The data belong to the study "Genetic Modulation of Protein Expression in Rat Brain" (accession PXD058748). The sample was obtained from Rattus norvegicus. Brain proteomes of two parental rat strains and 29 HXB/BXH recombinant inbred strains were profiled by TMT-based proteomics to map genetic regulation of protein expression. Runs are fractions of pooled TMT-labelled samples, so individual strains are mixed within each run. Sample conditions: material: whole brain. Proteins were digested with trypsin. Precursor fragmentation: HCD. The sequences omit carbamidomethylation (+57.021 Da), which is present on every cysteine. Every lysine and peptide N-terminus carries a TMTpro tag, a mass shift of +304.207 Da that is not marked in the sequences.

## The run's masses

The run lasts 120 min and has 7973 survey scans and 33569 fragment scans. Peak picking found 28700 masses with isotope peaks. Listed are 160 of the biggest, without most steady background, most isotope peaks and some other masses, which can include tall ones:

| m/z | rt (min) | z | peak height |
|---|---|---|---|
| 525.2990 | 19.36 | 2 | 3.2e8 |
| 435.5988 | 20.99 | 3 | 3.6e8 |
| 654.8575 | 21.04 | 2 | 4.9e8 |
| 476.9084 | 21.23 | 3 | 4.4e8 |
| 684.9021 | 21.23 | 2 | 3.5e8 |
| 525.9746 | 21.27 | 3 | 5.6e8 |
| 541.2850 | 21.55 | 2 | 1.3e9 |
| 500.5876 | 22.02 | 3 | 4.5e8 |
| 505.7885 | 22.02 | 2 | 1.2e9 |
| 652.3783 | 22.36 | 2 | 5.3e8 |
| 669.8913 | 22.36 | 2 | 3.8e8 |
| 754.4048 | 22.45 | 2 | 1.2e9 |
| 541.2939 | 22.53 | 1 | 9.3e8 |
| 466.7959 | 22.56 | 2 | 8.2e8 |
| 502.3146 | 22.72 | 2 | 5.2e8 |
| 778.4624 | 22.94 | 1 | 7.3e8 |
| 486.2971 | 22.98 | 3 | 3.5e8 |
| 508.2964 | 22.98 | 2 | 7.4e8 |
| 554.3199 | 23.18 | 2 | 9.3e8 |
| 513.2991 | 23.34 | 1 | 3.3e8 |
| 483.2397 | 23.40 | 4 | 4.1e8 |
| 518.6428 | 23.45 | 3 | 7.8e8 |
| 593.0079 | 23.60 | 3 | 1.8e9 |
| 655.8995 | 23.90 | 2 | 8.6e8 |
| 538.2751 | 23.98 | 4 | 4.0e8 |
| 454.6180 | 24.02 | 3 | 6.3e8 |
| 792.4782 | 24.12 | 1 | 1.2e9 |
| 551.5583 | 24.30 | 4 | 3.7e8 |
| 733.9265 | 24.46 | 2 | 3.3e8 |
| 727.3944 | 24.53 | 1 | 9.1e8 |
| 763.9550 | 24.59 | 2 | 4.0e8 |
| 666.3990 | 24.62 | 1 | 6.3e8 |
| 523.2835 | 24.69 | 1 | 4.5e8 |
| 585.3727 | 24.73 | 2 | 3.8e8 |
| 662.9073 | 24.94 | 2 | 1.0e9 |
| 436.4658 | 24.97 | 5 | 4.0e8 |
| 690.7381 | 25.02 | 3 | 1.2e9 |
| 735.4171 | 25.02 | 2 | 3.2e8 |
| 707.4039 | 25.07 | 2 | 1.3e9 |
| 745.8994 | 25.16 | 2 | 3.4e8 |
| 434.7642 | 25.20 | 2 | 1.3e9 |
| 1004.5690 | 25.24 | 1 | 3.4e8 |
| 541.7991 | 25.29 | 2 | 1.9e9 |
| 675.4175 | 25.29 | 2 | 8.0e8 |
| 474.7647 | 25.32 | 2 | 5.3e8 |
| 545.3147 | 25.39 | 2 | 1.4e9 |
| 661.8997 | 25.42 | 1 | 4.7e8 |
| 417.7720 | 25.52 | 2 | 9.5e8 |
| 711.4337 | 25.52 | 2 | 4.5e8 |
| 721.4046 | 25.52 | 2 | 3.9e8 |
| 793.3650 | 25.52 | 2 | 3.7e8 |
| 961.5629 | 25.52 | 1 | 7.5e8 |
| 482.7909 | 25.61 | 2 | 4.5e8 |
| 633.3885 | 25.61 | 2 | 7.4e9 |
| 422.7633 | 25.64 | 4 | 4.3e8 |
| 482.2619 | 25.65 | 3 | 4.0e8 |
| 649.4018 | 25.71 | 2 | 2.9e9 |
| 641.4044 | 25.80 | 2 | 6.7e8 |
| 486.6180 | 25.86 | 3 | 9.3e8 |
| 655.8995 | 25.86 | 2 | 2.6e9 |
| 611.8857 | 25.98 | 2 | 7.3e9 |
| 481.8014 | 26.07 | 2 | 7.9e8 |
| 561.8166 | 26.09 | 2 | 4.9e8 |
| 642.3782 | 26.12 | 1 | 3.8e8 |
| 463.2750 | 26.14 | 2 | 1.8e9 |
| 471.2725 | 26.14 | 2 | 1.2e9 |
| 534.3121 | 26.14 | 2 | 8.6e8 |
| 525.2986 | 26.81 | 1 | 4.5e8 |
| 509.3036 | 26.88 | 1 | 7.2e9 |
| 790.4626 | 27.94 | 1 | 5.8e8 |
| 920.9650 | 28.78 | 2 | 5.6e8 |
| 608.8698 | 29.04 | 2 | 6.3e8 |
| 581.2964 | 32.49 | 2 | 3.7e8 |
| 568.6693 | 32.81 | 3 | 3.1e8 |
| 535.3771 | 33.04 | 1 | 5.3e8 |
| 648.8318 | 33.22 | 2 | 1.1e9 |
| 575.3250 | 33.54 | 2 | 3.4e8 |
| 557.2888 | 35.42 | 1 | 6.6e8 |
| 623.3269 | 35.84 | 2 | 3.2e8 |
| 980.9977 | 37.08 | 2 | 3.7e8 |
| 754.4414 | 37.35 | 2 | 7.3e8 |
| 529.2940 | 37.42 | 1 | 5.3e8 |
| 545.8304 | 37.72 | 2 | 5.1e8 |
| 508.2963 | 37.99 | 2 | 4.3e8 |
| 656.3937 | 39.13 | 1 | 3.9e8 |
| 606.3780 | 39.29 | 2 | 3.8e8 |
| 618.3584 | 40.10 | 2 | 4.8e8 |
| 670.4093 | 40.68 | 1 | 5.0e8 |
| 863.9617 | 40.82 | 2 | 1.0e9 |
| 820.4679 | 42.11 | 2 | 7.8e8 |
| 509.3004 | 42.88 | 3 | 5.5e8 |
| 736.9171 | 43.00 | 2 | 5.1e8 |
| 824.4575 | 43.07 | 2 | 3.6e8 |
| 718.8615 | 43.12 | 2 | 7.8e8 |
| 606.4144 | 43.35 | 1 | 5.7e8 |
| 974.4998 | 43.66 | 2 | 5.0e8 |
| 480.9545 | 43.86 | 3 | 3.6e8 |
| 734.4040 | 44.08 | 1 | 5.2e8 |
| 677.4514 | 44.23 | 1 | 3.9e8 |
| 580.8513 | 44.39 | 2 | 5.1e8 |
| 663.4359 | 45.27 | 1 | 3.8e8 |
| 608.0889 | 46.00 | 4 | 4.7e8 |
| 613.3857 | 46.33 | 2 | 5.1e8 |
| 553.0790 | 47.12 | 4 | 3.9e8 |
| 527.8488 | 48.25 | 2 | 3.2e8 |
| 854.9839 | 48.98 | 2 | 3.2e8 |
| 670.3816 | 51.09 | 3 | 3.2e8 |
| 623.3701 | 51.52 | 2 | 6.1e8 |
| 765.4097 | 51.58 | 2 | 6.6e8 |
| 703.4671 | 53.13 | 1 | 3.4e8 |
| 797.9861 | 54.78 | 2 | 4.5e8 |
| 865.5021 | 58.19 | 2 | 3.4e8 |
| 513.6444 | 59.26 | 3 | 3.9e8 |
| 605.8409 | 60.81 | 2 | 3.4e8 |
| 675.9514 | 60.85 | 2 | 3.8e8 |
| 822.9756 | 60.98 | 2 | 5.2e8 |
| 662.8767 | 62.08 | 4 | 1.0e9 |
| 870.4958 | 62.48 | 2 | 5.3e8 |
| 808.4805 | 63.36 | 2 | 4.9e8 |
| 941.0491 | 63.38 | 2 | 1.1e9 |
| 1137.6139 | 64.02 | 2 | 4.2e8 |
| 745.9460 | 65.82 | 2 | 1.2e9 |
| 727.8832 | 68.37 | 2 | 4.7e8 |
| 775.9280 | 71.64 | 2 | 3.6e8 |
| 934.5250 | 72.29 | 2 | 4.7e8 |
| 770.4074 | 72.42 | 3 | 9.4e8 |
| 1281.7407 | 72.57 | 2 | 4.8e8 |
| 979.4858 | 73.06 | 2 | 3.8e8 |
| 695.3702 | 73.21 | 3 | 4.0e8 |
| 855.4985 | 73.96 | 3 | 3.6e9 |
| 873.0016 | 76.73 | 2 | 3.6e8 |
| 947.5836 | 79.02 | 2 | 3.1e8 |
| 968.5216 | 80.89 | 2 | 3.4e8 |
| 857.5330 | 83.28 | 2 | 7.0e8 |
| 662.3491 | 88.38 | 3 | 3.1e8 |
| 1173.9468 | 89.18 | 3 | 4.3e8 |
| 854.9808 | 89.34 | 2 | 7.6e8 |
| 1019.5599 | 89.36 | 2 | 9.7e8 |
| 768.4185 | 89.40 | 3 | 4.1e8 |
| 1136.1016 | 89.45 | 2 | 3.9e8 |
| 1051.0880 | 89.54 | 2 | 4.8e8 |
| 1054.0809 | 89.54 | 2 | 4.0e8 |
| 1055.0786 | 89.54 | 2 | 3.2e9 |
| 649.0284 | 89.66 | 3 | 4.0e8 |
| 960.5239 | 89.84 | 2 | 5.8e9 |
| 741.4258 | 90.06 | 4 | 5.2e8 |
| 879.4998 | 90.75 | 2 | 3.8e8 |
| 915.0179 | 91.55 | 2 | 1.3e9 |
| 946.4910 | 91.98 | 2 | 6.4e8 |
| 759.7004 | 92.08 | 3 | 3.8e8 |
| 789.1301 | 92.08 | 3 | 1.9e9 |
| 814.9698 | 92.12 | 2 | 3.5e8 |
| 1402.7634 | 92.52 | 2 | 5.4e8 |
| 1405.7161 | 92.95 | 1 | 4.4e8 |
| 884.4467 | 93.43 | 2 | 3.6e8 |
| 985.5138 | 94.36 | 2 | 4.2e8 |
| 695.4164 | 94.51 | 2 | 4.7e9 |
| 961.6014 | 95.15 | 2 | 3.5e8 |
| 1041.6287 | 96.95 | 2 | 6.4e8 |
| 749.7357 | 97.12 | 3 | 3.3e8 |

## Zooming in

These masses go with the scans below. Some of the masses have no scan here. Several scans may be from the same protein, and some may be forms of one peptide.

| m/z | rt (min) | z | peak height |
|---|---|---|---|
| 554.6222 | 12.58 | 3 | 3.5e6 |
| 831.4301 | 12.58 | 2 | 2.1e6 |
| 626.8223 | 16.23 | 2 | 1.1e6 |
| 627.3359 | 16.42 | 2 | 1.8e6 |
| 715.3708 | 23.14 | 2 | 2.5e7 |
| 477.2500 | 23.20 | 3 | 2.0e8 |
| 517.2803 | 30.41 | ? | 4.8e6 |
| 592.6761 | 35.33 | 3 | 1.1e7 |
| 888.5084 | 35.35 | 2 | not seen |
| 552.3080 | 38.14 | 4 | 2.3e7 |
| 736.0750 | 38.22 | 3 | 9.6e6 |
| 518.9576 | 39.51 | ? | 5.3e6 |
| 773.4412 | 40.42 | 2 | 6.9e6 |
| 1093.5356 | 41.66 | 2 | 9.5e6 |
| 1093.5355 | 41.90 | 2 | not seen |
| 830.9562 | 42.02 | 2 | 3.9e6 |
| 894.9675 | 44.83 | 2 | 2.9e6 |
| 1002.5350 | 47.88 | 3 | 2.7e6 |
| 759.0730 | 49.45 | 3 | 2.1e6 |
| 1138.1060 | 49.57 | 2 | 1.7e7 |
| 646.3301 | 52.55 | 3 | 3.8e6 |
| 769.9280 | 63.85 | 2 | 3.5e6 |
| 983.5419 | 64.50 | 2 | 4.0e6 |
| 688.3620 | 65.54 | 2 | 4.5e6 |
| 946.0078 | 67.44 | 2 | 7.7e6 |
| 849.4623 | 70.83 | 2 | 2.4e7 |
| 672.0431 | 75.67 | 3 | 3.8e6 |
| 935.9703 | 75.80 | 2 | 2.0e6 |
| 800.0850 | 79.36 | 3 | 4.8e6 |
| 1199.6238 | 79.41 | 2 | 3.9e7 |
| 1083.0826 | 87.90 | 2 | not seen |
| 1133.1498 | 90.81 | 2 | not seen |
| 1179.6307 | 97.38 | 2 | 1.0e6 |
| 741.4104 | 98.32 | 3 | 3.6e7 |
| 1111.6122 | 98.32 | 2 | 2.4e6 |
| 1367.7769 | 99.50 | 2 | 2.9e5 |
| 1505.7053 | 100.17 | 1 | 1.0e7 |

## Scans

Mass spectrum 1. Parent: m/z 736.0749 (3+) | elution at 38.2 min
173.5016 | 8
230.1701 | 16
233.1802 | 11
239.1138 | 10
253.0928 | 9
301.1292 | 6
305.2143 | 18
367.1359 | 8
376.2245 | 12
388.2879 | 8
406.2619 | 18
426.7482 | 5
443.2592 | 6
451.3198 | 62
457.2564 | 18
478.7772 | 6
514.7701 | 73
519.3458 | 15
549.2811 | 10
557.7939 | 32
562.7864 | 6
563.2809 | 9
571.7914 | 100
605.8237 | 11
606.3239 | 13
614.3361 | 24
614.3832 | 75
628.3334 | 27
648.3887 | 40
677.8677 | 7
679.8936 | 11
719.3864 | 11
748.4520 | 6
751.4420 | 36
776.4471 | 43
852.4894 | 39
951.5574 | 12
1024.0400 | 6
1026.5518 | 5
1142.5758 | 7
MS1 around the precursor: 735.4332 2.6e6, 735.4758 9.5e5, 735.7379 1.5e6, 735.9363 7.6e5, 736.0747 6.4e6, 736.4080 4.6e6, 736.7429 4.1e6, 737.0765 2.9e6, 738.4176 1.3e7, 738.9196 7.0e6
Sequences that fit:
  TLEQHDNIVTHYK - 0.99
Explained peaks: y1 451.32; y2 614.38; y3 751.44; y3²⁺ 376.22; y4 852.49; y4²⁺ 426.75; y5 951.56; b1 406.26; b2 519.35; b3 648.39; b4 776.45; b5²⁺ 457.26; b6²⁺ 514.77; b7 1142.58; b7²⁺ 571.79; b8²⁺ 628.33; b9²⁺ 677.87; b7-H2O²⁺ 562.79; b7-NH3²⁺ 563.28; b10-H2O²⁺ 719.39; a4 748.45; int TH 239.11; int HD 253.09; int HY 301.13; int HDN 367.14; intact tag 305.21

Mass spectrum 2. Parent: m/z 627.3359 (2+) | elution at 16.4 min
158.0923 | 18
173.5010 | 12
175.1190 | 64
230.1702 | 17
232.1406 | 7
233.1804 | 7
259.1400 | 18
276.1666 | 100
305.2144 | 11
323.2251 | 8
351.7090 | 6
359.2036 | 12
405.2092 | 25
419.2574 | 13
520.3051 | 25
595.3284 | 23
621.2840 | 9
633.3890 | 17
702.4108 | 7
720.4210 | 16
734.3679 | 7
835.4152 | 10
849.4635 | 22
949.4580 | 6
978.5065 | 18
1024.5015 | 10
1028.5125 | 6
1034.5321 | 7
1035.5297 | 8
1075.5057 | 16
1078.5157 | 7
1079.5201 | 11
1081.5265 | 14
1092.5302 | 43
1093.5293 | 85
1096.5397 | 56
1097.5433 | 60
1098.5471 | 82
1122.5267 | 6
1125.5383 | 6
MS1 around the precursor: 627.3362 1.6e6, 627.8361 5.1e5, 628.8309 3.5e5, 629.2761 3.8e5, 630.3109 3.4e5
Sequences that fit:
  NTLSEETR - 0.99
Explained peaks: y1 175.12; y2 276.17; y3 405.21; y5 621.28; y6 734.37; y7 835.42; b1 419.26; b2 520.31; b3 633.39; b4 720.42; b5 849.46; b6 978.51; y1-NH3 158.09; y2-NH3 259.14; b4-H2O 702.41; intact tag 305.21

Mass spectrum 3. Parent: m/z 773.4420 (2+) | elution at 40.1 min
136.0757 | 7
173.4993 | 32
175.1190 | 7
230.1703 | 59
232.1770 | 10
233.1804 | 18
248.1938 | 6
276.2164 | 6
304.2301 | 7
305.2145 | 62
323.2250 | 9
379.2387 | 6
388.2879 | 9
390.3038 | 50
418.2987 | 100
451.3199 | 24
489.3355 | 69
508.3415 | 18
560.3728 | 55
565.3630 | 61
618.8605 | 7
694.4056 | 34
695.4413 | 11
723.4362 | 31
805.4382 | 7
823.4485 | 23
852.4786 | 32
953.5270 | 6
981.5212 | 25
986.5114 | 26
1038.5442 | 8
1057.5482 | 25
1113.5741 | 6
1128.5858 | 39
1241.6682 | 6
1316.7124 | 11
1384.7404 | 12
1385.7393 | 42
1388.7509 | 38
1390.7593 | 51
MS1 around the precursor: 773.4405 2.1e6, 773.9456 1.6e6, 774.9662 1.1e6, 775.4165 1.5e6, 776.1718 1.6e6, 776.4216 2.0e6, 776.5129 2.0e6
Sequences that fit:
  IAAYEEGGK - 0.99
Explained peaks: y1 451.32; y2 508.34; y3 565.36; y4 694.41; y5 823.45; y6 986.51; y7 1057.55; y8 1128.59; b1 418.30; b2 489.34; b3 560.37; b4 723.44; b5 852.48; b6 981.52; b7 1038.54; y5-H2O 805.44; a1 390.30; a4 695.44; a6 953.53; Imm-Y 136.08; intact tag 305.21

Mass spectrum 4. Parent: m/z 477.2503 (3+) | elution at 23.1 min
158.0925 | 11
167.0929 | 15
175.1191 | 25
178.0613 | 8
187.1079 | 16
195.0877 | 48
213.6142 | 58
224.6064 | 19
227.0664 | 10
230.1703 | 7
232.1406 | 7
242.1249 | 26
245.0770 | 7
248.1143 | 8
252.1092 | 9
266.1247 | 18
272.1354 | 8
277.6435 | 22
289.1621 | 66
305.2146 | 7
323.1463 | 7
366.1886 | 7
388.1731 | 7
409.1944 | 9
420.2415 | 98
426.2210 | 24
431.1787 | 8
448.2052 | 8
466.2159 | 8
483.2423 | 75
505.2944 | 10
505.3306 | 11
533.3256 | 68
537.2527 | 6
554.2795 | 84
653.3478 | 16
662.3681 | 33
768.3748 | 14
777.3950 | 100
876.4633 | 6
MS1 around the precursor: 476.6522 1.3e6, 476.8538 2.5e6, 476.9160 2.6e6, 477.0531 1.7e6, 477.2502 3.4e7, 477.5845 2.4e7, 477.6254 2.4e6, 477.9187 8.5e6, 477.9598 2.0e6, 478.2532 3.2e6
Sequences that fit:
  DLEDVAGHGGR - 0.99
Explained peaks: y1 175.12; y2 232.14; y3 289.16; y4 426.22; y4²⁺ 213.61; y5 483.24; y5²⁺ 242.12; y6 554.28; y6²⁺ 277.64; y7 653.35; y8 768.37; b1 420.24; b2 533.33; b3 662.37; b4 777.40; b5 876.46; y1-NH3 158.09; y3-NH3 272.14; y4-NH3 409.19; y5-NH3 466.22; y6-NH3 537.25; a2 505.33; int GH-CO 167.09; int GH 195.09; int ED-H2O 227.07; int ED 245.08; int GHG 252.11; int AGH 266.12; int AGHG 323.15; intact tag 305.21

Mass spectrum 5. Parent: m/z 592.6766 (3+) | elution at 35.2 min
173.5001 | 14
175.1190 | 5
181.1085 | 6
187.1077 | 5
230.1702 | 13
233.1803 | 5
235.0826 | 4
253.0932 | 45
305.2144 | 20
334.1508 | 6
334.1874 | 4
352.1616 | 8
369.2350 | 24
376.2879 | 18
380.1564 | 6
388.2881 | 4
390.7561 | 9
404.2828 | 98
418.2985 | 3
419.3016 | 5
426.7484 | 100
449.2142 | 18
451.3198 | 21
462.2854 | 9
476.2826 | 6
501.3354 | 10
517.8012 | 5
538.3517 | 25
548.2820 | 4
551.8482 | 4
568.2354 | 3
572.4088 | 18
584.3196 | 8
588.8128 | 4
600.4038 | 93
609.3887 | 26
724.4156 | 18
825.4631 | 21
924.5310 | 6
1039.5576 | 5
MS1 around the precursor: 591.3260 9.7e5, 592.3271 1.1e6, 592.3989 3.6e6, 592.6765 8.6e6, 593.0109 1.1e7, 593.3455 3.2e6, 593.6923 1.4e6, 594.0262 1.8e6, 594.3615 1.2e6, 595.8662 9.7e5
Sequences that fit:
  VPVHDVTDASK - 0.99
Explained peaks: y1 451.32; y2 538.35; y3 609.39; y4 724.42; y5 825.46; y6 924.53; y7 1039.56; y8²⁺ 588.81; b1 404.28; b2 501.34; b3 600.40; b4²⁺ 369.24; b5²⁺ 426.75; b6²⁺ 476.28; b8²⁺ 584.32; b7-H2O²⁺ 517.80; a1 376.29; a3 572.41; int HD 253.09; int PVH 334.19; int VHD 352.16; int PVHD 449.21; int PVHDV 548.28; intact tag 305.21

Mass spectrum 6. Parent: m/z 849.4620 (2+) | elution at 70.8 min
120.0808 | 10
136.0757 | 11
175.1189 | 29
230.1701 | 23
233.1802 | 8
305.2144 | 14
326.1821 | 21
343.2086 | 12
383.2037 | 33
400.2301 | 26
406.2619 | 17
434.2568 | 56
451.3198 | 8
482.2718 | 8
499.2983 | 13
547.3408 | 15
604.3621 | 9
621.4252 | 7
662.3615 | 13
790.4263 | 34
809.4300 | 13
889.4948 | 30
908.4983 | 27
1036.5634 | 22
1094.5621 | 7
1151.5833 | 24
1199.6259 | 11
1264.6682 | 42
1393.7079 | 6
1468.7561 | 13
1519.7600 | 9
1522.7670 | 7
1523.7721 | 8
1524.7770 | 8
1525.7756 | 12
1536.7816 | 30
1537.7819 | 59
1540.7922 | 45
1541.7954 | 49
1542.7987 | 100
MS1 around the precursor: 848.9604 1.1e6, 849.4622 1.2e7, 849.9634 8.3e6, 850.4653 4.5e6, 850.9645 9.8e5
Sequences that fit:
  ELGGEVFYVGPAR - 0.99
Explained peaks: y1 175.12; y3 343.21; y4 400.23; y5 499.30; y6 662.36; y7 809.43; y8 908.50; y10 1094.56; y11 1151.58; y12 1264.67; b1 434.26; b2 547.34; b3 604.36; b5 790.43; b6 889.49; b7 1036.56; b8 1199.63; y3-NH3 326.18; y4-NH3 383.20; y5-NH3 482.27; a1 406.26; Imm-F 120.08; Imm-Y 136.08; intact tag 305.21

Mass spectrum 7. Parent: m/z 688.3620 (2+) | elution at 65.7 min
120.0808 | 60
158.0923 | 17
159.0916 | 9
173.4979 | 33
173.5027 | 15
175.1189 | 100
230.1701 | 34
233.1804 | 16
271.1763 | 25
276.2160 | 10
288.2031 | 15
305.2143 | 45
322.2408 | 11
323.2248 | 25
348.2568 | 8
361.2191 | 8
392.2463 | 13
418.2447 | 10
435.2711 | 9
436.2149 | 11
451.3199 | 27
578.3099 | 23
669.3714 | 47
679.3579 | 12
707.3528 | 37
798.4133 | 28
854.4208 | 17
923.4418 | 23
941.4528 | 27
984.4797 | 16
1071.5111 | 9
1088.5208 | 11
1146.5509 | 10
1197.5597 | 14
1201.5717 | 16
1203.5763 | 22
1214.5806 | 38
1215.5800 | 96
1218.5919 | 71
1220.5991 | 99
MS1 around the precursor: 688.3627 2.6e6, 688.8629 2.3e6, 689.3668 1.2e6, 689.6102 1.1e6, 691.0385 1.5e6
Sequences that fit:
  SGEEFSFLR - 0.99
Explained peaks: y1 175.12; y2 288.20; y3 435.27; y5 669.37; y6 798.41; y8 984.48; b1 392.25; b3 578.31; b4 707.35; b5 854.42; b6 941.45; b7 1088.52; y1-NH3 158.09; y2-NH3 271.18; y3-NH3 418.24; b6-H2O 923.44; parent-H2O²⁺ 679.36; Imm-F 120.08; intact tag 305.21

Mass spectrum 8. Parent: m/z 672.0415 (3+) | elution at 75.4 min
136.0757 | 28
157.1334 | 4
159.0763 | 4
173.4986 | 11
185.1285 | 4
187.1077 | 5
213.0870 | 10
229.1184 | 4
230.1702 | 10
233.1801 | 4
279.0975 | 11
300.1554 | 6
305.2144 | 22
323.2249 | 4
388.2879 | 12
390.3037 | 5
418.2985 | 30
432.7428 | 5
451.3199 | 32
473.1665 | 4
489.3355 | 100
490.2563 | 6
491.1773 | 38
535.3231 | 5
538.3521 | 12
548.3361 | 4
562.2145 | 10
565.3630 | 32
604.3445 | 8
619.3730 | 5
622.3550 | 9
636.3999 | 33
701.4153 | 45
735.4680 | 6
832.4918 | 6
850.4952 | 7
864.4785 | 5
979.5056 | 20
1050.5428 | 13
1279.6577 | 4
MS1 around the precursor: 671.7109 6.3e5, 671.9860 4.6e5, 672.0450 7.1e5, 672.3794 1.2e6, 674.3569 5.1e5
Sequences that fit:
  LAPDYDALDVANK selected as M+1 - 0.90
Explained peaks: y1 451.32; y2 565.36; y3 636.40; y4 735.47; y5 850.50; b1 418.30; b2 489.34; b4 701.42; b5 864.48; b6 979.51; b7 1050.54; y2-NH3 548.34; y3-NH3 619.37; y5-H2O 832.49; a1 390.30; int AL-CO 157.13; int AL 185.13; int PD 213.09; int LD 229.12; int DY 279.10; int DAL 300.16; int PDYD 491.18; int PDYDA 562.21; Imm-Y 136.08; intact tag 305.21

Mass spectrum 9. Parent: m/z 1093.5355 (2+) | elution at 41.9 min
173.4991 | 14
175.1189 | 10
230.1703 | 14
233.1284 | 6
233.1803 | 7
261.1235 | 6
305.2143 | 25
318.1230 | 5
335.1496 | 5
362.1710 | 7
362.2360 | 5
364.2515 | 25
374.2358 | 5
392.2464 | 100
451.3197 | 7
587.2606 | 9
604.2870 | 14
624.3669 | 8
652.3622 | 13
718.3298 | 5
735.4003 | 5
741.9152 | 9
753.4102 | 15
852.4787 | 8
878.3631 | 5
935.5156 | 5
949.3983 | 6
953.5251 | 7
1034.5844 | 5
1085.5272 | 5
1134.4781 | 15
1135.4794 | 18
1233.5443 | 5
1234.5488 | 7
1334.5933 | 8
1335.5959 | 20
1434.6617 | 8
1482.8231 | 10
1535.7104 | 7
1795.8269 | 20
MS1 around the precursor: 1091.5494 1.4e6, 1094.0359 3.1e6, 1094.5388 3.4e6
Sequences that fit:
  SPYTVTVGQACNPTACR - 0.99
Explained peaks: y1 175.12; y2 335.15; y5 604.29; y6 718.33; y7 878.36; y8 949.40; y10 1134.48; y11 1233.54; y12 1334.59; b1 392.25; b3 652.36; b4 753.41; b5 852.48; b6 953.53; y2-NH3 318.12; y5-NH3 587.26; b4-H2O 735.40; b6-H2O 935.52; b7-H2O 1034.58; a1 364.25; a3 624.37; int PY-CO 233.13; int PY 261.12; int PYT 362.17; intact tag 305.21; y10 iso1 1135.48; y11 iso1 1234.55

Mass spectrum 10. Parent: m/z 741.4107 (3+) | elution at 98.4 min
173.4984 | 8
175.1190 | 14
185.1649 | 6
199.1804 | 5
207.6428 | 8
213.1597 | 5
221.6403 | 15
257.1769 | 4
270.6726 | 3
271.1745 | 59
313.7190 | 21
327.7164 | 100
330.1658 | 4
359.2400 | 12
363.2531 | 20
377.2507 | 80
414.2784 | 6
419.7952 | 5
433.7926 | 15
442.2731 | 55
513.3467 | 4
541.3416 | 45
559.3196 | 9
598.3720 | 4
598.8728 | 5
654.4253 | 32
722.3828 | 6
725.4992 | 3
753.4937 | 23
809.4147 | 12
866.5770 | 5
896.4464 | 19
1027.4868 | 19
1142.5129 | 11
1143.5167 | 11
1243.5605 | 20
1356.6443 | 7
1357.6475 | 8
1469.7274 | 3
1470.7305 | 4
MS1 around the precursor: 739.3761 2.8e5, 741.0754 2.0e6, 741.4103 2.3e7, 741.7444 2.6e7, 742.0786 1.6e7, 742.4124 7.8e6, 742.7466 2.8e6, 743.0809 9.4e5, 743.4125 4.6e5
Sequences that fit:
  HVLVILTDMSSYAEALR - 0.99
Explained peaks: y1 175.12; y3 359.24; y5 559.32; y6 722.38; y7 809.41; y8 896.45; y9 1027.49; y10 1142.51; y11 1243.56; y12 1356.64; y13 1469.73; b1 442.27; b1²⁺ 221.64; b2 541.34; b2²⁺ 271.17; b3 654.43; b3²⁺ 327.72; b4 753.49; b4²⁺ 377.25; b5 866.58; b5²⁺ 433.79; b8²⁺ 598.37; a1 414.28; a2 513.35; a4 725.50; int VL-CO 185.16; int VL 213.16; int LTD 330.17; b8²⁺ iso1 598.87; y10 iso1 1143.52; y12 iso1 1357.65; y13 iso1 1470.73

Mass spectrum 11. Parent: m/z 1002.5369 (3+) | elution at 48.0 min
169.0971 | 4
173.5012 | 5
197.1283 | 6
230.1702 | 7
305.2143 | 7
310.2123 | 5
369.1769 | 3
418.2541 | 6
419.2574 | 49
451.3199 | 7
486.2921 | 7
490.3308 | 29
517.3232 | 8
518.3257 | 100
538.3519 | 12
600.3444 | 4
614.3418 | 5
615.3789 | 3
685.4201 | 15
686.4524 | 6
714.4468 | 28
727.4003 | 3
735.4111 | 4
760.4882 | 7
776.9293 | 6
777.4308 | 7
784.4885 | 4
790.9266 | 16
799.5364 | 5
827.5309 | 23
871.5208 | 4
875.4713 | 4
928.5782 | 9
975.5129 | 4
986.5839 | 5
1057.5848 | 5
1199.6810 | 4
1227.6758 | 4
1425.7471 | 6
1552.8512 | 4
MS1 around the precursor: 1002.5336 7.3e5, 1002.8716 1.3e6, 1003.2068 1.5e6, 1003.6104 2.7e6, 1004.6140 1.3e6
Sequences that fit:
  TGARPGGTPGAPAGQPAAEGESVFSK - 0.90
Explained peaks: y1 451.32; y2 538.35; y3 685.42; y4 784.49; y5 871.52; y7 1057.58; y11 1425.75; b11 1227.68; b11²⁺ 614.34; b15²⁺ 790.93; a11 1199.68; intact tag 305.21

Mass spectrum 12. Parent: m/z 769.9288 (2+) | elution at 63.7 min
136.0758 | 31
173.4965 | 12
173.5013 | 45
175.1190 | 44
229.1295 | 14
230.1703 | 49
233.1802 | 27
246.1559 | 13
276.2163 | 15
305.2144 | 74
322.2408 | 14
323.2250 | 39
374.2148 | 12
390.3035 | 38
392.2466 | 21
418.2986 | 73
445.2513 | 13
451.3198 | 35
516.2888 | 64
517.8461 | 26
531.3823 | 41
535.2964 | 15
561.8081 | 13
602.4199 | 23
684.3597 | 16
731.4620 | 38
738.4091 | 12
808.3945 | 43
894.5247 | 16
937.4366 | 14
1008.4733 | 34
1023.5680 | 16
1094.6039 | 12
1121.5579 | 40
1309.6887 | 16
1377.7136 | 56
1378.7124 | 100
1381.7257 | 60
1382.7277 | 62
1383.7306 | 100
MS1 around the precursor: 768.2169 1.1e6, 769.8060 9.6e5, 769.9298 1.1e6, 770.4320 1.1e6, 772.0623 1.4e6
Sequences that fit:
  LLAEYEAAQAR - 0.99
Explained peaks: y1 175.12; y2 246.16; y3 374.21; y4 445.25; y5 516.29; y7 808.39; y8 937.44; y9 1008.47; y10 1121.56; b1 418.30; b2 531.38; b3 602.42; b4 731.46; b5 894.52; b6 1023.57; b7 1094.60; y2-NH3 229.13; a1 390.30; Imm-Y 136.08; intact tag 305.21

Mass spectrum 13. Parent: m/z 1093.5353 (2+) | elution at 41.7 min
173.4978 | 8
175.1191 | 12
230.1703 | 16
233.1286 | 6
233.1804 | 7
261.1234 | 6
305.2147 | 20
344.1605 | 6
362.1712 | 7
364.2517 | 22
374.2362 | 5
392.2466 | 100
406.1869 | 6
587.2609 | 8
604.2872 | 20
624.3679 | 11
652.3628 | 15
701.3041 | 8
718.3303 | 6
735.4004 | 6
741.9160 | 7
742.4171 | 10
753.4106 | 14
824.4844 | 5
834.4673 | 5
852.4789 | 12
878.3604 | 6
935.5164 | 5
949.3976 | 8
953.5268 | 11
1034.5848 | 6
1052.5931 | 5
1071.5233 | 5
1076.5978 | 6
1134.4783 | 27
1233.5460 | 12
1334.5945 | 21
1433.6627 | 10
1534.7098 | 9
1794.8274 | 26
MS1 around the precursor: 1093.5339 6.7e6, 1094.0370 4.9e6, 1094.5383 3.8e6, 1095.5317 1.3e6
Same precursor as scan 9 and at about the same time. Shared peaks include scan 9's y1, y5, y6, y7, y8, y10, y11 and y12.
Sequences that fit:
  SPYTVTVGQACNPTACR - 0.99
Explained peaks: y1 175.12; y3 406.19; y5 604.29; y6 718.33; y7 878.36; y8 949.40; y10 1134.48; y11 1233.55; y12 1334.59; y13 1433.66; y14 1534.71; y16 1794.83; b1 392.25; b3 652.36; b4 753.41; b5 852.48; b6 953.53; b7 1052.59; y5-NH3 587.26; y6-NH3 701.30; b4-H2O 735.40; b5-H2O 834.47; b6-H2O 935.52; b7-H2O 1034.58; a1 364.25; a3 624.37; a5 824.48; int PY-CO 233.13; int PY 261.12; int PYT-H2O 344.16; int PYT 362.17; intact tag 305.21

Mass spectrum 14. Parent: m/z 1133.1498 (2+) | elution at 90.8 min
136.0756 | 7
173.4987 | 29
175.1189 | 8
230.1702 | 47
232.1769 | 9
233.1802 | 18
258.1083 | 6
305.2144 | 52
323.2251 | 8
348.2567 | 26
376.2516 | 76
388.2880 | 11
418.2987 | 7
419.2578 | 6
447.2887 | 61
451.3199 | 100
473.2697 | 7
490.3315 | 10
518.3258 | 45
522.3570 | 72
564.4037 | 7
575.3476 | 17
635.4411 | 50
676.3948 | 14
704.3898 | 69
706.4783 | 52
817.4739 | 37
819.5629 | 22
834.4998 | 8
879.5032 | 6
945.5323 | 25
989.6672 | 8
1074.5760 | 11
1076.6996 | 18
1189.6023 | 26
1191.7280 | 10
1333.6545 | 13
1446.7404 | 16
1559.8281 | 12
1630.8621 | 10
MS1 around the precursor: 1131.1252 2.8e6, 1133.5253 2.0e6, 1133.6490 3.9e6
Sequences that fit:
  AAAGELQEDSGLLALAK - 0.99
Explained peaks: y1 451.32; y2 522.36; y3 635.44; y4 706.48; y5 819.56; y7 989.67; y8 1076.70; y9 1191.73; b1 376.25; b2 447.29; b3 518.33; b4 575.35; b5 704.39; b6 817.47; b7 945.53; b8 1074.58; b9 1189.60; b11 1333.65; b12 1446.74; b13 1559.83; b14 1630.86; a1 348.26; a3 490.33; a5 676.39; int QE 258.11; intact tag 305.21

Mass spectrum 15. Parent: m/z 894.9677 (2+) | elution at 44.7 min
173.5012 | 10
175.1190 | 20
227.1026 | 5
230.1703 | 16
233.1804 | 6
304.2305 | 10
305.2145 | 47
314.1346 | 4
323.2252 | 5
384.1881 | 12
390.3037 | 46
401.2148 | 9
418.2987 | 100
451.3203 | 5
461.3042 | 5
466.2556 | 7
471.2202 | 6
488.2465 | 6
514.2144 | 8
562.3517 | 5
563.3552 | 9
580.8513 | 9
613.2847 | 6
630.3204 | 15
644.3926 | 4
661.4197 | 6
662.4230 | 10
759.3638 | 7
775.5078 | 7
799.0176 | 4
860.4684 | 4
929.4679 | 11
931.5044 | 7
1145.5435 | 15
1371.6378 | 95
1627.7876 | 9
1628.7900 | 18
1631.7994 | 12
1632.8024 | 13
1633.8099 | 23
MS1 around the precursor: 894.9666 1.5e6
Sequences that fit:
  LPESEAVEAASPER - 0.99
Explained peaks: y1 175.12; y3 401.21; y4 488.25; y6 630.32; y7 759.36; y9 929.47; y11 1145.54; y13 1371.64; b1 418.30; b3 644.39; b5 860.47; b6 931.50; y3-NH3 384.19; y4-NH3 471.22; a1 390.30; int PE 227.10; int PES 314.13; int PESEA 514.21; int PESEAV 613.28; intact tag 305.21

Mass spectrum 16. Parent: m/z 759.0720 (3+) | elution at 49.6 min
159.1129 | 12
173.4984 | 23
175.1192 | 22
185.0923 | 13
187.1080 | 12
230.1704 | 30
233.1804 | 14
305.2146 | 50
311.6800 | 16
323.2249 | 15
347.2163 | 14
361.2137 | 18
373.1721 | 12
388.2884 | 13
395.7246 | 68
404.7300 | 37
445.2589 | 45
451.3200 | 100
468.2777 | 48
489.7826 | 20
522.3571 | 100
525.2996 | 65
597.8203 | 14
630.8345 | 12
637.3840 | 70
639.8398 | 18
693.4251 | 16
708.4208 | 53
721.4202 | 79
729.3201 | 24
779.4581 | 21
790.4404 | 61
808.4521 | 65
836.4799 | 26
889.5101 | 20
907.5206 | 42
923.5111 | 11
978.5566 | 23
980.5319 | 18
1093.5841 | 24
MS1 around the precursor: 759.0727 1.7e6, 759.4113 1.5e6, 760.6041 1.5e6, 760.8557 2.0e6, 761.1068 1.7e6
Sequences that fit:
  YGPVSVADTTGSGAADAK - 0.99
Explained peaks: y1 451.32; y2 522.36; y3 637.38; y4 708.42; y5 779.46; y6 836.48; y7 923.51; y8 980.53; b1 468.28; b2 525.30; b4 721.42; b5 808.45; b6 907.52; b7 978.56; b8 1093.58; b5-H2O 790.44; b6-H2O 889.51; a4 693.43; int VS-CO 159.11; int VS 187.11; int SVAD 373.17; intact tag 305.21

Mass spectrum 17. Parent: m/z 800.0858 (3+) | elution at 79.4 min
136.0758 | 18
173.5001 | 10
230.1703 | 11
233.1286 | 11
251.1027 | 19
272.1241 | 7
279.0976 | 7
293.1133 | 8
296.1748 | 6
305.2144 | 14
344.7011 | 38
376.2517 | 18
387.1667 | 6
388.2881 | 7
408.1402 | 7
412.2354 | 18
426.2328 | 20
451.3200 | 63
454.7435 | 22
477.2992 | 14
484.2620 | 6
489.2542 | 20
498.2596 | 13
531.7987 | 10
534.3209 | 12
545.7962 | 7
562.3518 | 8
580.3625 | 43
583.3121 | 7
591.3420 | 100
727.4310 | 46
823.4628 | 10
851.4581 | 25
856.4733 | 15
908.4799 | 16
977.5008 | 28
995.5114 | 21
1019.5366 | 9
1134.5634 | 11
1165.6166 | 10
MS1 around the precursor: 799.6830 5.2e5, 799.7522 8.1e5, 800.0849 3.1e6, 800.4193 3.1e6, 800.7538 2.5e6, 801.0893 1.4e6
Sequences that fit:
  ATGGPYGSLGVDYEFEK - 0.99
Explained peaks: y1 451.32; y2 580.36; y3 727.43; y4 856.47; y5 1019.54; y6 1134.56; b1 376.25; b2 477.30; b3 534.32; b4 591.34; b6 851.46; b7 908.48; b8 995.51; b10 1165.62; y2-H2O 562.35; b8-H2O 977.50; a6 823.46; int DY-CO 251.10; int GVD 272.12; int DY 279.10; int YE 293.11; int DYE 408.14; Imm-Y 136.08; intact tag 305.21

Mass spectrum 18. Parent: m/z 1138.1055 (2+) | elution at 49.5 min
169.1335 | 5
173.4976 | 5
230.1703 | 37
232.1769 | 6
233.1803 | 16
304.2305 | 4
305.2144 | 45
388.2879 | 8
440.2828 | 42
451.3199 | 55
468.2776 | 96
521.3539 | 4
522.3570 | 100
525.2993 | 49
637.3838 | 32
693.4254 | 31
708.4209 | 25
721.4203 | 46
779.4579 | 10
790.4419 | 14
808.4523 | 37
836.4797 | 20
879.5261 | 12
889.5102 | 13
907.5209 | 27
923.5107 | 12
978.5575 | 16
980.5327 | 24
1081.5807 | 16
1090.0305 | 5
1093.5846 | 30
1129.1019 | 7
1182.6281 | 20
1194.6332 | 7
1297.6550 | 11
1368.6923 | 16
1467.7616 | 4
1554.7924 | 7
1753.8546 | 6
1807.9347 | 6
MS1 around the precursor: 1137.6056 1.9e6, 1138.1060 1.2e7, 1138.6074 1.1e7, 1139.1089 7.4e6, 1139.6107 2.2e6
The same neutral mass as scan 16, in a different charge state and at about the same time. Shared peaks include that scan's y1, y2, y3, y4, y5, y6, y7 and y8.
Sequences that fit:
  YGPVSVADTTGSGAADAK - 0.99
Explained peaks: y1 451.32; y2 522.36; y3 637.38; y4 708.42; y5 779.46; y6 836.48; y7 923.51; y8 980.53; y9 1081.58; y10 1182.63; y11 1297.66; y12 1368.69; y13 1467.76; y14 1554.79; y17 1807.93; b1 468.28; b2 525.30; b4 721.42; b5 808.45; b6 907.52; b7 978.56; b8 1093.58; b9 1194.63; b16 1753.85; b5-H2O 790.44; b6-H2O 889.51; a1 440.28; a4 693.43; a6 879.53; parent-H2O²⁺ 1129.10; intact tag 305.21

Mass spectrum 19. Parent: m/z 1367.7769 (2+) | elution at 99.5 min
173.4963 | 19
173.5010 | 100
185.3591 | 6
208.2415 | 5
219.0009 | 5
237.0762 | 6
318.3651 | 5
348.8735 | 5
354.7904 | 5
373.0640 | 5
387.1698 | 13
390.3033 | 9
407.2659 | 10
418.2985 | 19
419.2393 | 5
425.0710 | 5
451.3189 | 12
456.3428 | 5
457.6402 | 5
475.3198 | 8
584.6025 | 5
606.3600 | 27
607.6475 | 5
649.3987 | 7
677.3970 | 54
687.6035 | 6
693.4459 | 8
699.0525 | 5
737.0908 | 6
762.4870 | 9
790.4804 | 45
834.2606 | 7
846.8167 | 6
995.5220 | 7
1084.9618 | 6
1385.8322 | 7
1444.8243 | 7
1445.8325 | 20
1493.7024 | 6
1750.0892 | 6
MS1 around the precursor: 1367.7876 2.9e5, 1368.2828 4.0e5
Sequences that fit:
  IGMAIPAM[+15.9949]AIPPVIMNTLEK - 0.90
Explained peaks: y1 451.32; y3 693.45; y10 1445.83; b1 418.30; b2 475.32; b3 606.36; b4 677.40; b5 790.48; a1 390.30; a4 649.40; a5 762.49; int PAM[+15.9949]A 387.17; int IPPV 407.27

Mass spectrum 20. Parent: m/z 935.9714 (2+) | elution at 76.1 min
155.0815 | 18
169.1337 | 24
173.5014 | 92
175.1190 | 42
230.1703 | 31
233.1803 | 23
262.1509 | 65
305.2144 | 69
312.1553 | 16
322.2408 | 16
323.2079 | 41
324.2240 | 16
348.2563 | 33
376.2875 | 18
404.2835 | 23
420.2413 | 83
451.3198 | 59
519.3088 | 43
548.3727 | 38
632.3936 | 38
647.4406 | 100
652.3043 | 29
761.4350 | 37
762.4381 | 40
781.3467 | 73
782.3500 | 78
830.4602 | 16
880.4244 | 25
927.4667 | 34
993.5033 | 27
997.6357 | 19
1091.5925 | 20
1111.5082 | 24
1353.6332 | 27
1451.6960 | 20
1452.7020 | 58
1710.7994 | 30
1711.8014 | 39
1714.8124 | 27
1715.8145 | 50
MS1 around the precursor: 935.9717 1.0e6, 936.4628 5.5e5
Sequences that fit:
  DVLELTDENFESR - 0.99
Explained peaks: y1 175.12; y2 262.15; y5 652.30; y6 781.35; y12 1451.70; b1 420.24; b2 519.31; b3 632.39; b4 761.44; intact tag 305.21

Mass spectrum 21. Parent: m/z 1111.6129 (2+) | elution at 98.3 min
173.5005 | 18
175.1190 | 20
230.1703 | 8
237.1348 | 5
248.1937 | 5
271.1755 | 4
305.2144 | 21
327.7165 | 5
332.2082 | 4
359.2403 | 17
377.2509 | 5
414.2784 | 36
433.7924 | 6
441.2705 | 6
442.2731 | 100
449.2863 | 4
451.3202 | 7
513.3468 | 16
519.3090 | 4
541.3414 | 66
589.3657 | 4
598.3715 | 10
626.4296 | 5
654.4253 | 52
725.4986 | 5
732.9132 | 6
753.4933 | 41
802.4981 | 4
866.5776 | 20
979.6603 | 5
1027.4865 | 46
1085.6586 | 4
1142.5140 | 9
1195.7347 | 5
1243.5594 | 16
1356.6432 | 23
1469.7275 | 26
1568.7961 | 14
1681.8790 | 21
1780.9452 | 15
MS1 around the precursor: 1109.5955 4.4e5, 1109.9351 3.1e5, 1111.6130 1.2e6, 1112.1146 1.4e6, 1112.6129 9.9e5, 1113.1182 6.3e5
The same neutral mass as scan 10, at another charge and at about the same time. Shared peaks include that scan's b8²⁺, y1, y3, y9, y10, y11, y12 and y13.
Sequences that fit:
  HVLVILTDMSSYAEALR - 0.99
Explained peaks: y1 175.12; y3 359.24; y9 1027.49; y10 1142.51; y11 1243.56; y12 1356.64; y13 1469.73; y14 1568.80; y15 1681.88; y16 1780.95; b1 442.27; b2 541.34; b3 654.43; b4 753.49; b5 866.58; b6 979.66; b8 1195.73; b8²⁺ 598.37; y2-NH3 271.18; b8-H2O²⁺ 589.37; a1 414.28; a2 513.35; a3 626.43; a4 725.50; intact tag 305.21

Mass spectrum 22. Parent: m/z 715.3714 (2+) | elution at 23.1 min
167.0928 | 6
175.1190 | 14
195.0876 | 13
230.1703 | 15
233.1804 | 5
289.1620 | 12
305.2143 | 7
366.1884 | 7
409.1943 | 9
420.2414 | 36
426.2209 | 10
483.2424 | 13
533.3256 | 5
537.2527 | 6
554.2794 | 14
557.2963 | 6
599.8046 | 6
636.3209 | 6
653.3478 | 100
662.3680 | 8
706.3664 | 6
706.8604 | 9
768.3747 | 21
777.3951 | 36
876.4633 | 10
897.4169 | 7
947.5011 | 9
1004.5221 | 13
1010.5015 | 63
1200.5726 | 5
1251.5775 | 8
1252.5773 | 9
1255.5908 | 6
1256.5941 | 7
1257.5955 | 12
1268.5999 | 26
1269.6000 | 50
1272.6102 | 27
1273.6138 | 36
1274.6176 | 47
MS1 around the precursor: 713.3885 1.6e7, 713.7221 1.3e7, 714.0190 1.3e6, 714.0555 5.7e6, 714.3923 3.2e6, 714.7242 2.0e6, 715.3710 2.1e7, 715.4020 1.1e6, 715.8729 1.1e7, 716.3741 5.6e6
The same neutral mass as scan 4, at another charge and at about the same time. Shared peaks include that scan's b5, y1, y3, y4, y5, y6, y7 and y8.
Sequences that fit:
  DLEDVAGHGGR - 0.99
Explained peaks: y1 175.12; y3 289.16; y4 426.22; y5 483.24; y6 554.28; y7 653.35; y8 768.37; y9 897.42; y10 1010.50; b1 420.24; b2 533.33; b3 662.37; b4 777.40; b5 876.46; b6 947.50; b7 1004.52; b9²⁺ 599.80; y4-NH3 409.19; y6-NH3 537.25; y7-NH3 636.32; parent-H2O²⁺ 706.37; parent-NH3²⁺ 706.86; int GH-CO 167.09; int GH 195.09; intact tag 305.21

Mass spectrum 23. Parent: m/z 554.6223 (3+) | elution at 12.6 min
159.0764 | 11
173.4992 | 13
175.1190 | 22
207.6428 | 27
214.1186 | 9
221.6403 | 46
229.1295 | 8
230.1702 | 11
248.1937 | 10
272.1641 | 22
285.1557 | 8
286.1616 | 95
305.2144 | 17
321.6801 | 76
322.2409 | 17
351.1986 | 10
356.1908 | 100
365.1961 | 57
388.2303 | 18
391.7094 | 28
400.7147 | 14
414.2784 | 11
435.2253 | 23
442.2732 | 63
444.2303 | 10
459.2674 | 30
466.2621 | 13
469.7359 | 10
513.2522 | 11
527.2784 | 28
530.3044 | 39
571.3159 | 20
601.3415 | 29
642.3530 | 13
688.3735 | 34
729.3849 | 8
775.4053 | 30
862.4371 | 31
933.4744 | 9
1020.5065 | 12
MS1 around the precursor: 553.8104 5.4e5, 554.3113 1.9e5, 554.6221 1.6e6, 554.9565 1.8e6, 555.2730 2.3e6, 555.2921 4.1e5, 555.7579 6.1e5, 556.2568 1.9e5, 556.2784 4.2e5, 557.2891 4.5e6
Sequences that fit:
  HEASASSSAAAAAAR - 0.99
Explained peaks: y1 175.12; y4 388.23; y5 459.27; y6 530.30; y7 601.34; y8 688.37; y9 775.41; y10 862.44; y11 933.47; y12 1020.51; b1 442.27; b1²⁺ 221.64; b2 571.32; b2²⁺ 286.16; b3 642.35; b3²⁺ 321.68; b4 729.38; b4²⁺ 365.20; b5²⁺ 400.71; b6²⁺ 444.23; y2-NH3 229.13; b4-H2O²⁺ 356.19; b5-H2O²⁺ 391.71; b6-H2O²⁺ 435.23; a1 414.28; int AS 159.08; int AAA 214.12; int AAAA 285.16; intact tag 305.21

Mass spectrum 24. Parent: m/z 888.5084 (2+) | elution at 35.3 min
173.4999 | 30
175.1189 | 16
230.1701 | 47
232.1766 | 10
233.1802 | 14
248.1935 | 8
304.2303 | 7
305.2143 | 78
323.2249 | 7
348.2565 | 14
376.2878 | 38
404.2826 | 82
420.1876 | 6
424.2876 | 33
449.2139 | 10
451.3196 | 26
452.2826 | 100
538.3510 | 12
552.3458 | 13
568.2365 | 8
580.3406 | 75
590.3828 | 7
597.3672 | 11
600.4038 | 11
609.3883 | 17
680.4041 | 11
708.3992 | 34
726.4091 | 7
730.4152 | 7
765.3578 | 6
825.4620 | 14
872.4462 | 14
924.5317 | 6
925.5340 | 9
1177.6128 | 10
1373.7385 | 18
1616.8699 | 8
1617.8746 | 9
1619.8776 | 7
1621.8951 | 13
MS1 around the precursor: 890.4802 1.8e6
Same neutral mass as scan 5, in a different charge state and at about the same time. Recurring here: that scan's b1, b3, y1, y2, y3, y5 and y6.
Sequences that fit:
  VPVHDVTDASK - 0.99
Explained peaks: y1 451.32; y2 538.35; y3 609.39; y5 825.46; y6 924.53; b1 404.28; b3 600.40; a1 376.29; int PVHD 449.21; intact tag 305.21

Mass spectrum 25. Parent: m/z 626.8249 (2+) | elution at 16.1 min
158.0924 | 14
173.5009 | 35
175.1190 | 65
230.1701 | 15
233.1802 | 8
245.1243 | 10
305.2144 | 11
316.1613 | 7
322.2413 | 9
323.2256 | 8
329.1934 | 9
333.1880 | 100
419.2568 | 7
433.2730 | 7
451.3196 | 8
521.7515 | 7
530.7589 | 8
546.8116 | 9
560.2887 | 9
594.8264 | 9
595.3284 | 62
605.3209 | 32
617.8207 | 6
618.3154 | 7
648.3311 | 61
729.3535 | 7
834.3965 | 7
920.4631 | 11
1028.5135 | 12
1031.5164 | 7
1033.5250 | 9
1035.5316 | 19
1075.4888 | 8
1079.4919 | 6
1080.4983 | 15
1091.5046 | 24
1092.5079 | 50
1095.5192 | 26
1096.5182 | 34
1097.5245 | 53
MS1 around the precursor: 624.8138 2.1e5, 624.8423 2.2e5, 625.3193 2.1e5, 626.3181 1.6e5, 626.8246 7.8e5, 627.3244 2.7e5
Sequences that fit:
  NADLSDASR - 0.98
Explained peaks: y1 175.12; y3 333.19; y6 648.33; y8 834.40; b1 419.26; b3 605.32; b6 920.46; y1-NH3 158.09; y2-NH3 245.12; y3-NH3 316.16; parent-H2O²⁺ 617.82; parent-NH3²⁺ 618.32; intact tag 305.21

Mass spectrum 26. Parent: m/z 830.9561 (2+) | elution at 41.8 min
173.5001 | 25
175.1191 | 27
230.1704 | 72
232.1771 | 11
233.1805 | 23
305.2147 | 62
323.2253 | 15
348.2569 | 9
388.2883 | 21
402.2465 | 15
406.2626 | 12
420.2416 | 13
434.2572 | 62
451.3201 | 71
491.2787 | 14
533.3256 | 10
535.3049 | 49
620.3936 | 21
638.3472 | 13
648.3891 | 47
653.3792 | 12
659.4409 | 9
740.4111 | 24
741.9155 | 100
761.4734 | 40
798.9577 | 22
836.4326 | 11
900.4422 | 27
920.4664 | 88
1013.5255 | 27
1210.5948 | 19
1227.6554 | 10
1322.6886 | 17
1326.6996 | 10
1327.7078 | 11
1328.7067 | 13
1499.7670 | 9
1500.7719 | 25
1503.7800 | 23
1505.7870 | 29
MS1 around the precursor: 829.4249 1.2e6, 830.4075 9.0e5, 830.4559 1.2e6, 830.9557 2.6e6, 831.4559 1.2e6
Sequences that fit:
  ETILCSSDK - 0.99
Explained peaks: y1 451.32; y3 653.38; y4 740.41; y5 900.44; y6 1013.53; y8 1227.66; b1 434.26; b2 535.30; b3 648.39; b4 761.47; b8 1210.59; a1 406.26; a3 620.39; intact tag 305.21

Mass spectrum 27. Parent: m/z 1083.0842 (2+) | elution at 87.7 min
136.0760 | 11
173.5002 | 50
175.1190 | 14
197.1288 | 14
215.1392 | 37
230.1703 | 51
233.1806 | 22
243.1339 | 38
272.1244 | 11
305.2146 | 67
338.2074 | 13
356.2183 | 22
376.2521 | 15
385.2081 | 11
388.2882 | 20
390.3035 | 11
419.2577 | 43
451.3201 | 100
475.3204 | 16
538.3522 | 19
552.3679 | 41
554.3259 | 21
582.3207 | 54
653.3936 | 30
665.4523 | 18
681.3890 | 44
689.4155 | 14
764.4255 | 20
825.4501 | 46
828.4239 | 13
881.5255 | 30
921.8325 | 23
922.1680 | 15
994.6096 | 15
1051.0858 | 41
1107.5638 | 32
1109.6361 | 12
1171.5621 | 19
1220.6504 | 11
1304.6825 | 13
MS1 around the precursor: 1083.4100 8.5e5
Sequences that fit:
  NYVM[+15.9949]IDDISELTK - 0.99
Explained peaks: y1 451.32; y2 552.37; y3 665.45; y5 881.53; y6 994.61; y7 1109.64; b1 419.26; b2 582.32; b3 681.39; b4 828.42; b7 1171.56; b4-CH4SO 764.43; b7-CH4SO 1107.56; b8-CH4SO 1220.65; a2 554.33; a3 653.39; parent-CH4SO²⁺ 1051.09; int LT-H2O 197.13; int LT 215.14; int EL 243.13; Imm-Y 136.08; intact tag 305.21

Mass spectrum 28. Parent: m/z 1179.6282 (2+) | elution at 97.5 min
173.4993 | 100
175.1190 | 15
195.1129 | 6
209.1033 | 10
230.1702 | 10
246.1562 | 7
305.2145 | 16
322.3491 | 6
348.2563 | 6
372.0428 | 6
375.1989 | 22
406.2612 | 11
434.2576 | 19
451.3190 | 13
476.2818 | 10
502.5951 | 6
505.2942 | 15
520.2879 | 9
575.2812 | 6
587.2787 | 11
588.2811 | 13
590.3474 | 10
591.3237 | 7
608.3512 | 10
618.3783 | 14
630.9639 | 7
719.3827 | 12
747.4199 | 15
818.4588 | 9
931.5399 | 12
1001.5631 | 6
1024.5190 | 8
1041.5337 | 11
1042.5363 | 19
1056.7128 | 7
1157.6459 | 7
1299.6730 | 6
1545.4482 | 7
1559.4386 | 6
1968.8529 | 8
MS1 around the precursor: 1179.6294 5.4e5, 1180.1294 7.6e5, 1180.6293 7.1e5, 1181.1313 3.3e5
Sequences that fit:
  EALEALEGSLPPLFPDEAR - 0.99
Explained peaks: y1 175.12; y2 246.16; y3 375.20; y5 587.28; y9 1041.53; b1 434.26; b2 505.29; b3 618.38; b4 747.42; b5 818.46; b6 931.54; y9-NH3 1024.52; a1 406.26; intact tag 305.21

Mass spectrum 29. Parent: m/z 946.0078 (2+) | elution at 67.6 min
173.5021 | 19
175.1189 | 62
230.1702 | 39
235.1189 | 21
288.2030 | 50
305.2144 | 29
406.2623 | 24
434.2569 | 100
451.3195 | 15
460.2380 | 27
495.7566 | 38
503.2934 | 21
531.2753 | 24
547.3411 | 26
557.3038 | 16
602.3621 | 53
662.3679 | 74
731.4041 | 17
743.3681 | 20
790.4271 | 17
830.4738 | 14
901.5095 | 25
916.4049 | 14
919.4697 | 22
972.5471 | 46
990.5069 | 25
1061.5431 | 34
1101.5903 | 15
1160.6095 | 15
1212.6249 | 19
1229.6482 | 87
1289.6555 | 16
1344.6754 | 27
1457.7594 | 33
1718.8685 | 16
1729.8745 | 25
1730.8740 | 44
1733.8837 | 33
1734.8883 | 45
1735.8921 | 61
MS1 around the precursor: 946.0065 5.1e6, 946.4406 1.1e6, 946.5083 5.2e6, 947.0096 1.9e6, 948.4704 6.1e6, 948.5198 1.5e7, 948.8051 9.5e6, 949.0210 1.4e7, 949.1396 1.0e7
Sequences that fit:
  EIDQEAAVEVSQLR - 0.99
Explained peaks: y1 175.12; y2 288.20; y4 503.29; y5 602.36; y6 731.40; y7 830.47; y8 901.51; y9 972.55; y10 1101.59; y11 1229.65; y12 1344.68; y13 1457.76; b1 434.26; b2 547.34; b3 662.37; b4 790.43; b5 919.47; b6 990.51; b7 1061.54; b8 1160.61; b9 1289.66; y11-NH3 1212.62; a1 406.26; intact tag 305.21

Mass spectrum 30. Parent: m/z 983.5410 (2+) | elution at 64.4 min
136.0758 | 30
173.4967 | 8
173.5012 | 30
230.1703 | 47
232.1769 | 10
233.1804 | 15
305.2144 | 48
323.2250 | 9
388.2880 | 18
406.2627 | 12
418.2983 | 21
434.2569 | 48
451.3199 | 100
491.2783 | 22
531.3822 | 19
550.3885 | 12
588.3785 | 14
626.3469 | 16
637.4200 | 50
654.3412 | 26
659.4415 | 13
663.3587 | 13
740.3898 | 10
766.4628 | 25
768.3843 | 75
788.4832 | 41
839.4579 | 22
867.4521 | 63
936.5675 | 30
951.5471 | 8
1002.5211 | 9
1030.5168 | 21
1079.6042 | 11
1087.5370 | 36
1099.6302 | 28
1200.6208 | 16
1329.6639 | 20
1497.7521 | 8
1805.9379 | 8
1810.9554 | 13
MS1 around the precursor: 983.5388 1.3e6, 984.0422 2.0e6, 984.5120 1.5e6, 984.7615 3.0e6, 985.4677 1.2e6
Sequences that fit:
  EGYNVYGIESVK - 0.99
Explained peaks: y1 451.32; y2 550.39; y3 637.42; y4 766.46; y6 936.57; y7 1099.63; b1 434.26; b2 491.28; b3 654.34; b4 768.38; b5 867.45; b6 1030.52; b7 1087.54; b8 1200.62; b9 1329.66; b11-H2O 1497.75; a1 406.26; a3 626.35; a4 740.39; a5 839.46; a6 1002.52; Imm-Y 136.08; intact tag 305.21

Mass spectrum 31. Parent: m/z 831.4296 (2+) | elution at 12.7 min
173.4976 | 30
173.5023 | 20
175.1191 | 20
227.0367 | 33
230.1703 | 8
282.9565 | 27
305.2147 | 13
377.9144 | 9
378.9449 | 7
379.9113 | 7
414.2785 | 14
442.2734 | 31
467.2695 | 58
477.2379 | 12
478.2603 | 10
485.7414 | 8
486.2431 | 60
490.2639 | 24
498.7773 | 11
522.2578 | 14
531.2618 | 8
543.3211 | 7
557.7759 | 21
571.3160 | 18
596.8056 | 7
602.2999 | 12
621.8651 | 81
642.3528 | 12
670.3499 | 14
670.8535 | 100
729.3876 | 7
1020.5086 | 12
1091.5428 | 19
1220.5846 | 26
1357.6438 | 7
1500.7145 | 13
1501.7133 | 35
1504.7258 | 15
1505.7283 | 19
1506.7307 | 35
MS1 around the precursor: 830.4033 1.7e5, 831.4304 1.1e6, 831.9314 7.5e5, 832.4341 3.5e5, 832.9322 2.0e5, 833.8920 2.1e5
The same neutral mass as scan 23, in a different charge state and at about the same time. Recurring here: that scan's b1, b2, b3, b4, y1 and y12.
Sequences that fit:
  HEASASSSAAAAAAR - 0.99
Explained peaks: y1 175.12; y12 1020.51; y13 1091.54; y14 1220.58; b1 442.27; b2 571.32; b3 642.35; b4 729.39; b8²⁺ 531.26; b10²⁺ 602.30; b8-H2O²⁺ 522.26; b9-H2O²⁺ 557.78; a1 414.28; a2 543.32; intact tag 305.21

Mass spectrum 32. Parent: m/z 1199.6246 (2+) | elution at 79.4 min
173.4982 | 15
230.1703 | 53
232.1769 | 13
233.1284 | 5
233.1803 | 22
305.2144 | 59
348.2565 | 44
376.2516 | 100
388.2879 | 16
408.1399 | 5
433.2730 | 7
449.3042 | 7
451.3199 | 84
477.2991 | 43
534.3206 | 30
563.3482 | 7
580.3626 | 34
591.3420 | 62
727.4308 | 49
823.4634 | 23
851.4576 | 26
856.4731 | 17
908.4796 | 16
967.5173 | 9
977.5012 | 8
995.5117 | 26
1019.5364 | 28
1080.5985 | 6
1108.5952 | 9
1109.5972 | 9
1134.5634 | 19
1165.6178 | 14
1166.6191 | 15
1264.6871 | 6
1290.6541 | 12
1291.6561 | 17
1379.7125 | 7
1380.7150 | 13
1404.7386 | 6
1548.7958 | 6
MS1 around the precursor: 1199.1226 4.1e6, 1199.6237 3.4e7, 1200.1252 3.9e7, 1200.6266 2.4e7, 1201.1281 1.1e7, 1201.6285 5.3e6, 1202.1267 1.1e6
Same neutral mass as scan 17, at another charge and at about the same time. Recurring here: that scan's b8, b10, y1, y2, y3, y4, y5 and y6.
Sequences that fit:
  ATGGPYGSLGVDYEFEK - 0.99
Explained peaks: y1 451.32; y2 580.36; y3 727.43; y4 856.47; y5 1019.54; y6 1134.56; y8 1290.65; b1 376.25; b2 477.30; b3 534.32; b4 591.34; b6 851.46; b7 908.48; b8 995.51; b9 1108.60; b10 1165.62; b11 1264.69; b12 1379.71; b8-H2O 977.50; a1 348.26; a2 449.30; a4 563.35; a6 823.46; a8 967.52; a9 1080.60; int DYE 408.14; intact tag 305.21; b9 iso1 1109.60; b10 iso1 1166.62; y8 iso1 1291.66

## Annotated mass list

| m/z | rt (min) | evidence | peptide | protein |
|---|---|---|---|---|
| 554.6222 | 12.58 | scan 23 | HEASASSSAAAAAAR | Bsn |
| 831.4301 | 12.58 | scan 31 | HEASASSSAAAAAAR | Bsn |
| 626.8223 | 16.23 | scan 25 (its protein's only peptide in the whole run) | NADLSDASR | Ccdc88c (rests on one peptide) |
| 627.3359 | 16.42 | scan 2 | NTLSEETR | Golgb1 |
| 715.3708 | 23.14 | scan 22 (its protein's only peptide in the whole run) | DLEDVAGHGGR | Cd99 (rests on one peptide) |
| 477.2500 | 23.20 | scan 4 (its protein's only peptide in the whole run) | DLEDVAGHGGR | Cd99 (rests on one peptide) |
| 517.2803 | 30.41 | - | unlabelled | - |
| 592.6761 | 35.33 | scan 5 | VPVHDVTDASK | Flna |
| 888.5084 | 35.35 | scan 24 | VPVHDVTDASK | Flna |
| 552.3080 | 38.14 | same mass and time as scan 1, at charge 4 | TLEQHDNIVTHYK | Uso1 |
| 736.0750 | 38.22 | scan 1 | TLEQHDNIVTHYK | Uso1 |
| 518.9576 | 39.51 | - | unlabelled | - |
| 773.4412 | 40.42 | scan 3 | IAAYEEGGK | Plcb1 |
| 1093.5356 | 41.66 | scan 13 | SPYTVTVGQACNPTACR | Flna |
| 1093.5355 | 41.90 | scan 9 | SPYTVTVGQACNPTACR | Flna |
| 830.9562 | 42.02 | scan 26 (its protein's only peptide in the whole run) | ETILCSSDK | Clstn1 (rests on one peptide) |
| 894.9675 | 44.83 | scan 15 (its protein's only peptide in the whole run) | LPESEAVEAASPER | Yrdc (rests on one peptide) |
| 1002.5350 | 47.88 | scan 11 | TGARPGGTPGAPAGQPAAEGESVFSK | Bsn |
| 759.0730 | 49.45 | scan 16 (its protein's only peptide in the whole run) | YGPVSVADTTGSGAADAK | Eef1b2 (rests on one peptide) |
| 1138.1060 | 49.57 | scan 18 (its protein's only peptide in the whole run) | YGPVSVADTTGSGAADAK | Eef1b2 (rests on one peptide) |
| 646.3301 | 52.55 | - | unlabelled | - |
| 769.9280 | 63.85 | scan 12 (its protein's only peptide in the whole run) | LLAEYEAAQAR | C2cd4c (rests on one peptide) |
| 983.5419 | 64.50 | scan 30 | EGYNVYGIESVK | Gria2 |
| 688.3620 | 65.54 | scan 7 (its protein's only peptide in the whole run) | SGEEFSFLR | Serpini1 (rests on one peptide) |
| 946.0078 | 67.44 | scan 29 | EIDQEAAVEVSQLR | Uqcrfs1 |
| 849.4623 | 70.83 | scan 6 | ELGGEVFYVGPAR | Ncan |
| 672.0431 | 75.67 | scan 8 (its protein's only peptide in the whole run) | LAPDYDALDVANK selected as M+1 | Rpl23a (rests on one peptide) |
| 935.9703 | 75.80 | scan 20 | DVLELTDENFESR | Pdia3 (or a close relative) |
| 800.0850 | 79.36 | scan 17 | ATGGPYGSLGVDYEFEK | Hspa12a |
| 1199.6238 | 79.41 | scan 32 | ATGGPYGSLGVDYEFEK | Hspa12a |
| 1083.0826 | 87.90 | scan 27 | NYVM[+15.9949]IDDISELTK | Bsn |
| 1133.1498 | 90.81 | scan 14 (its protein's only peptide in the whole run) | AAAGELQEDSGLLALAK | Efhd1 (rests on one peptide) |
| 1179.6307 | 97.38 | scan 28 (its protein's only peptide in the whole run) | EALEALEGSLPPLFPDEAR | Sez6l (rests on one peptide) |
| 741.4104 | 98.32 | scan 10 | HVLVILTDMSSYAEALR | Atp6v1b2 |
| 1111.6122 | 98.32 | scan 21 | HVLVILTDMSSYAEALR | Atp6v1b2 |
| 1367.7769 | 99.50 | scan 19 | IGMAIPAM[+15.9949]AIPPVIMNTLEK | Sfxn3 |
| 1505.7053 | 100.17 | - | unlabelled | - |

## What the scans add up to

- Scans 5, 9, 13 and 24: 2 peptides of Filamin A (Flna, A0A8I5ZV49). These scans cover residues 468-484 and 1440-1450 of its 2647 residues.
- Scans 11, 23, 27 and 31: 3 peptides of Protein bassoon (Bsn, O88778). These scans cover residues 2639-2653, 3224-3236 and 3885-3910 of its 3938 residues.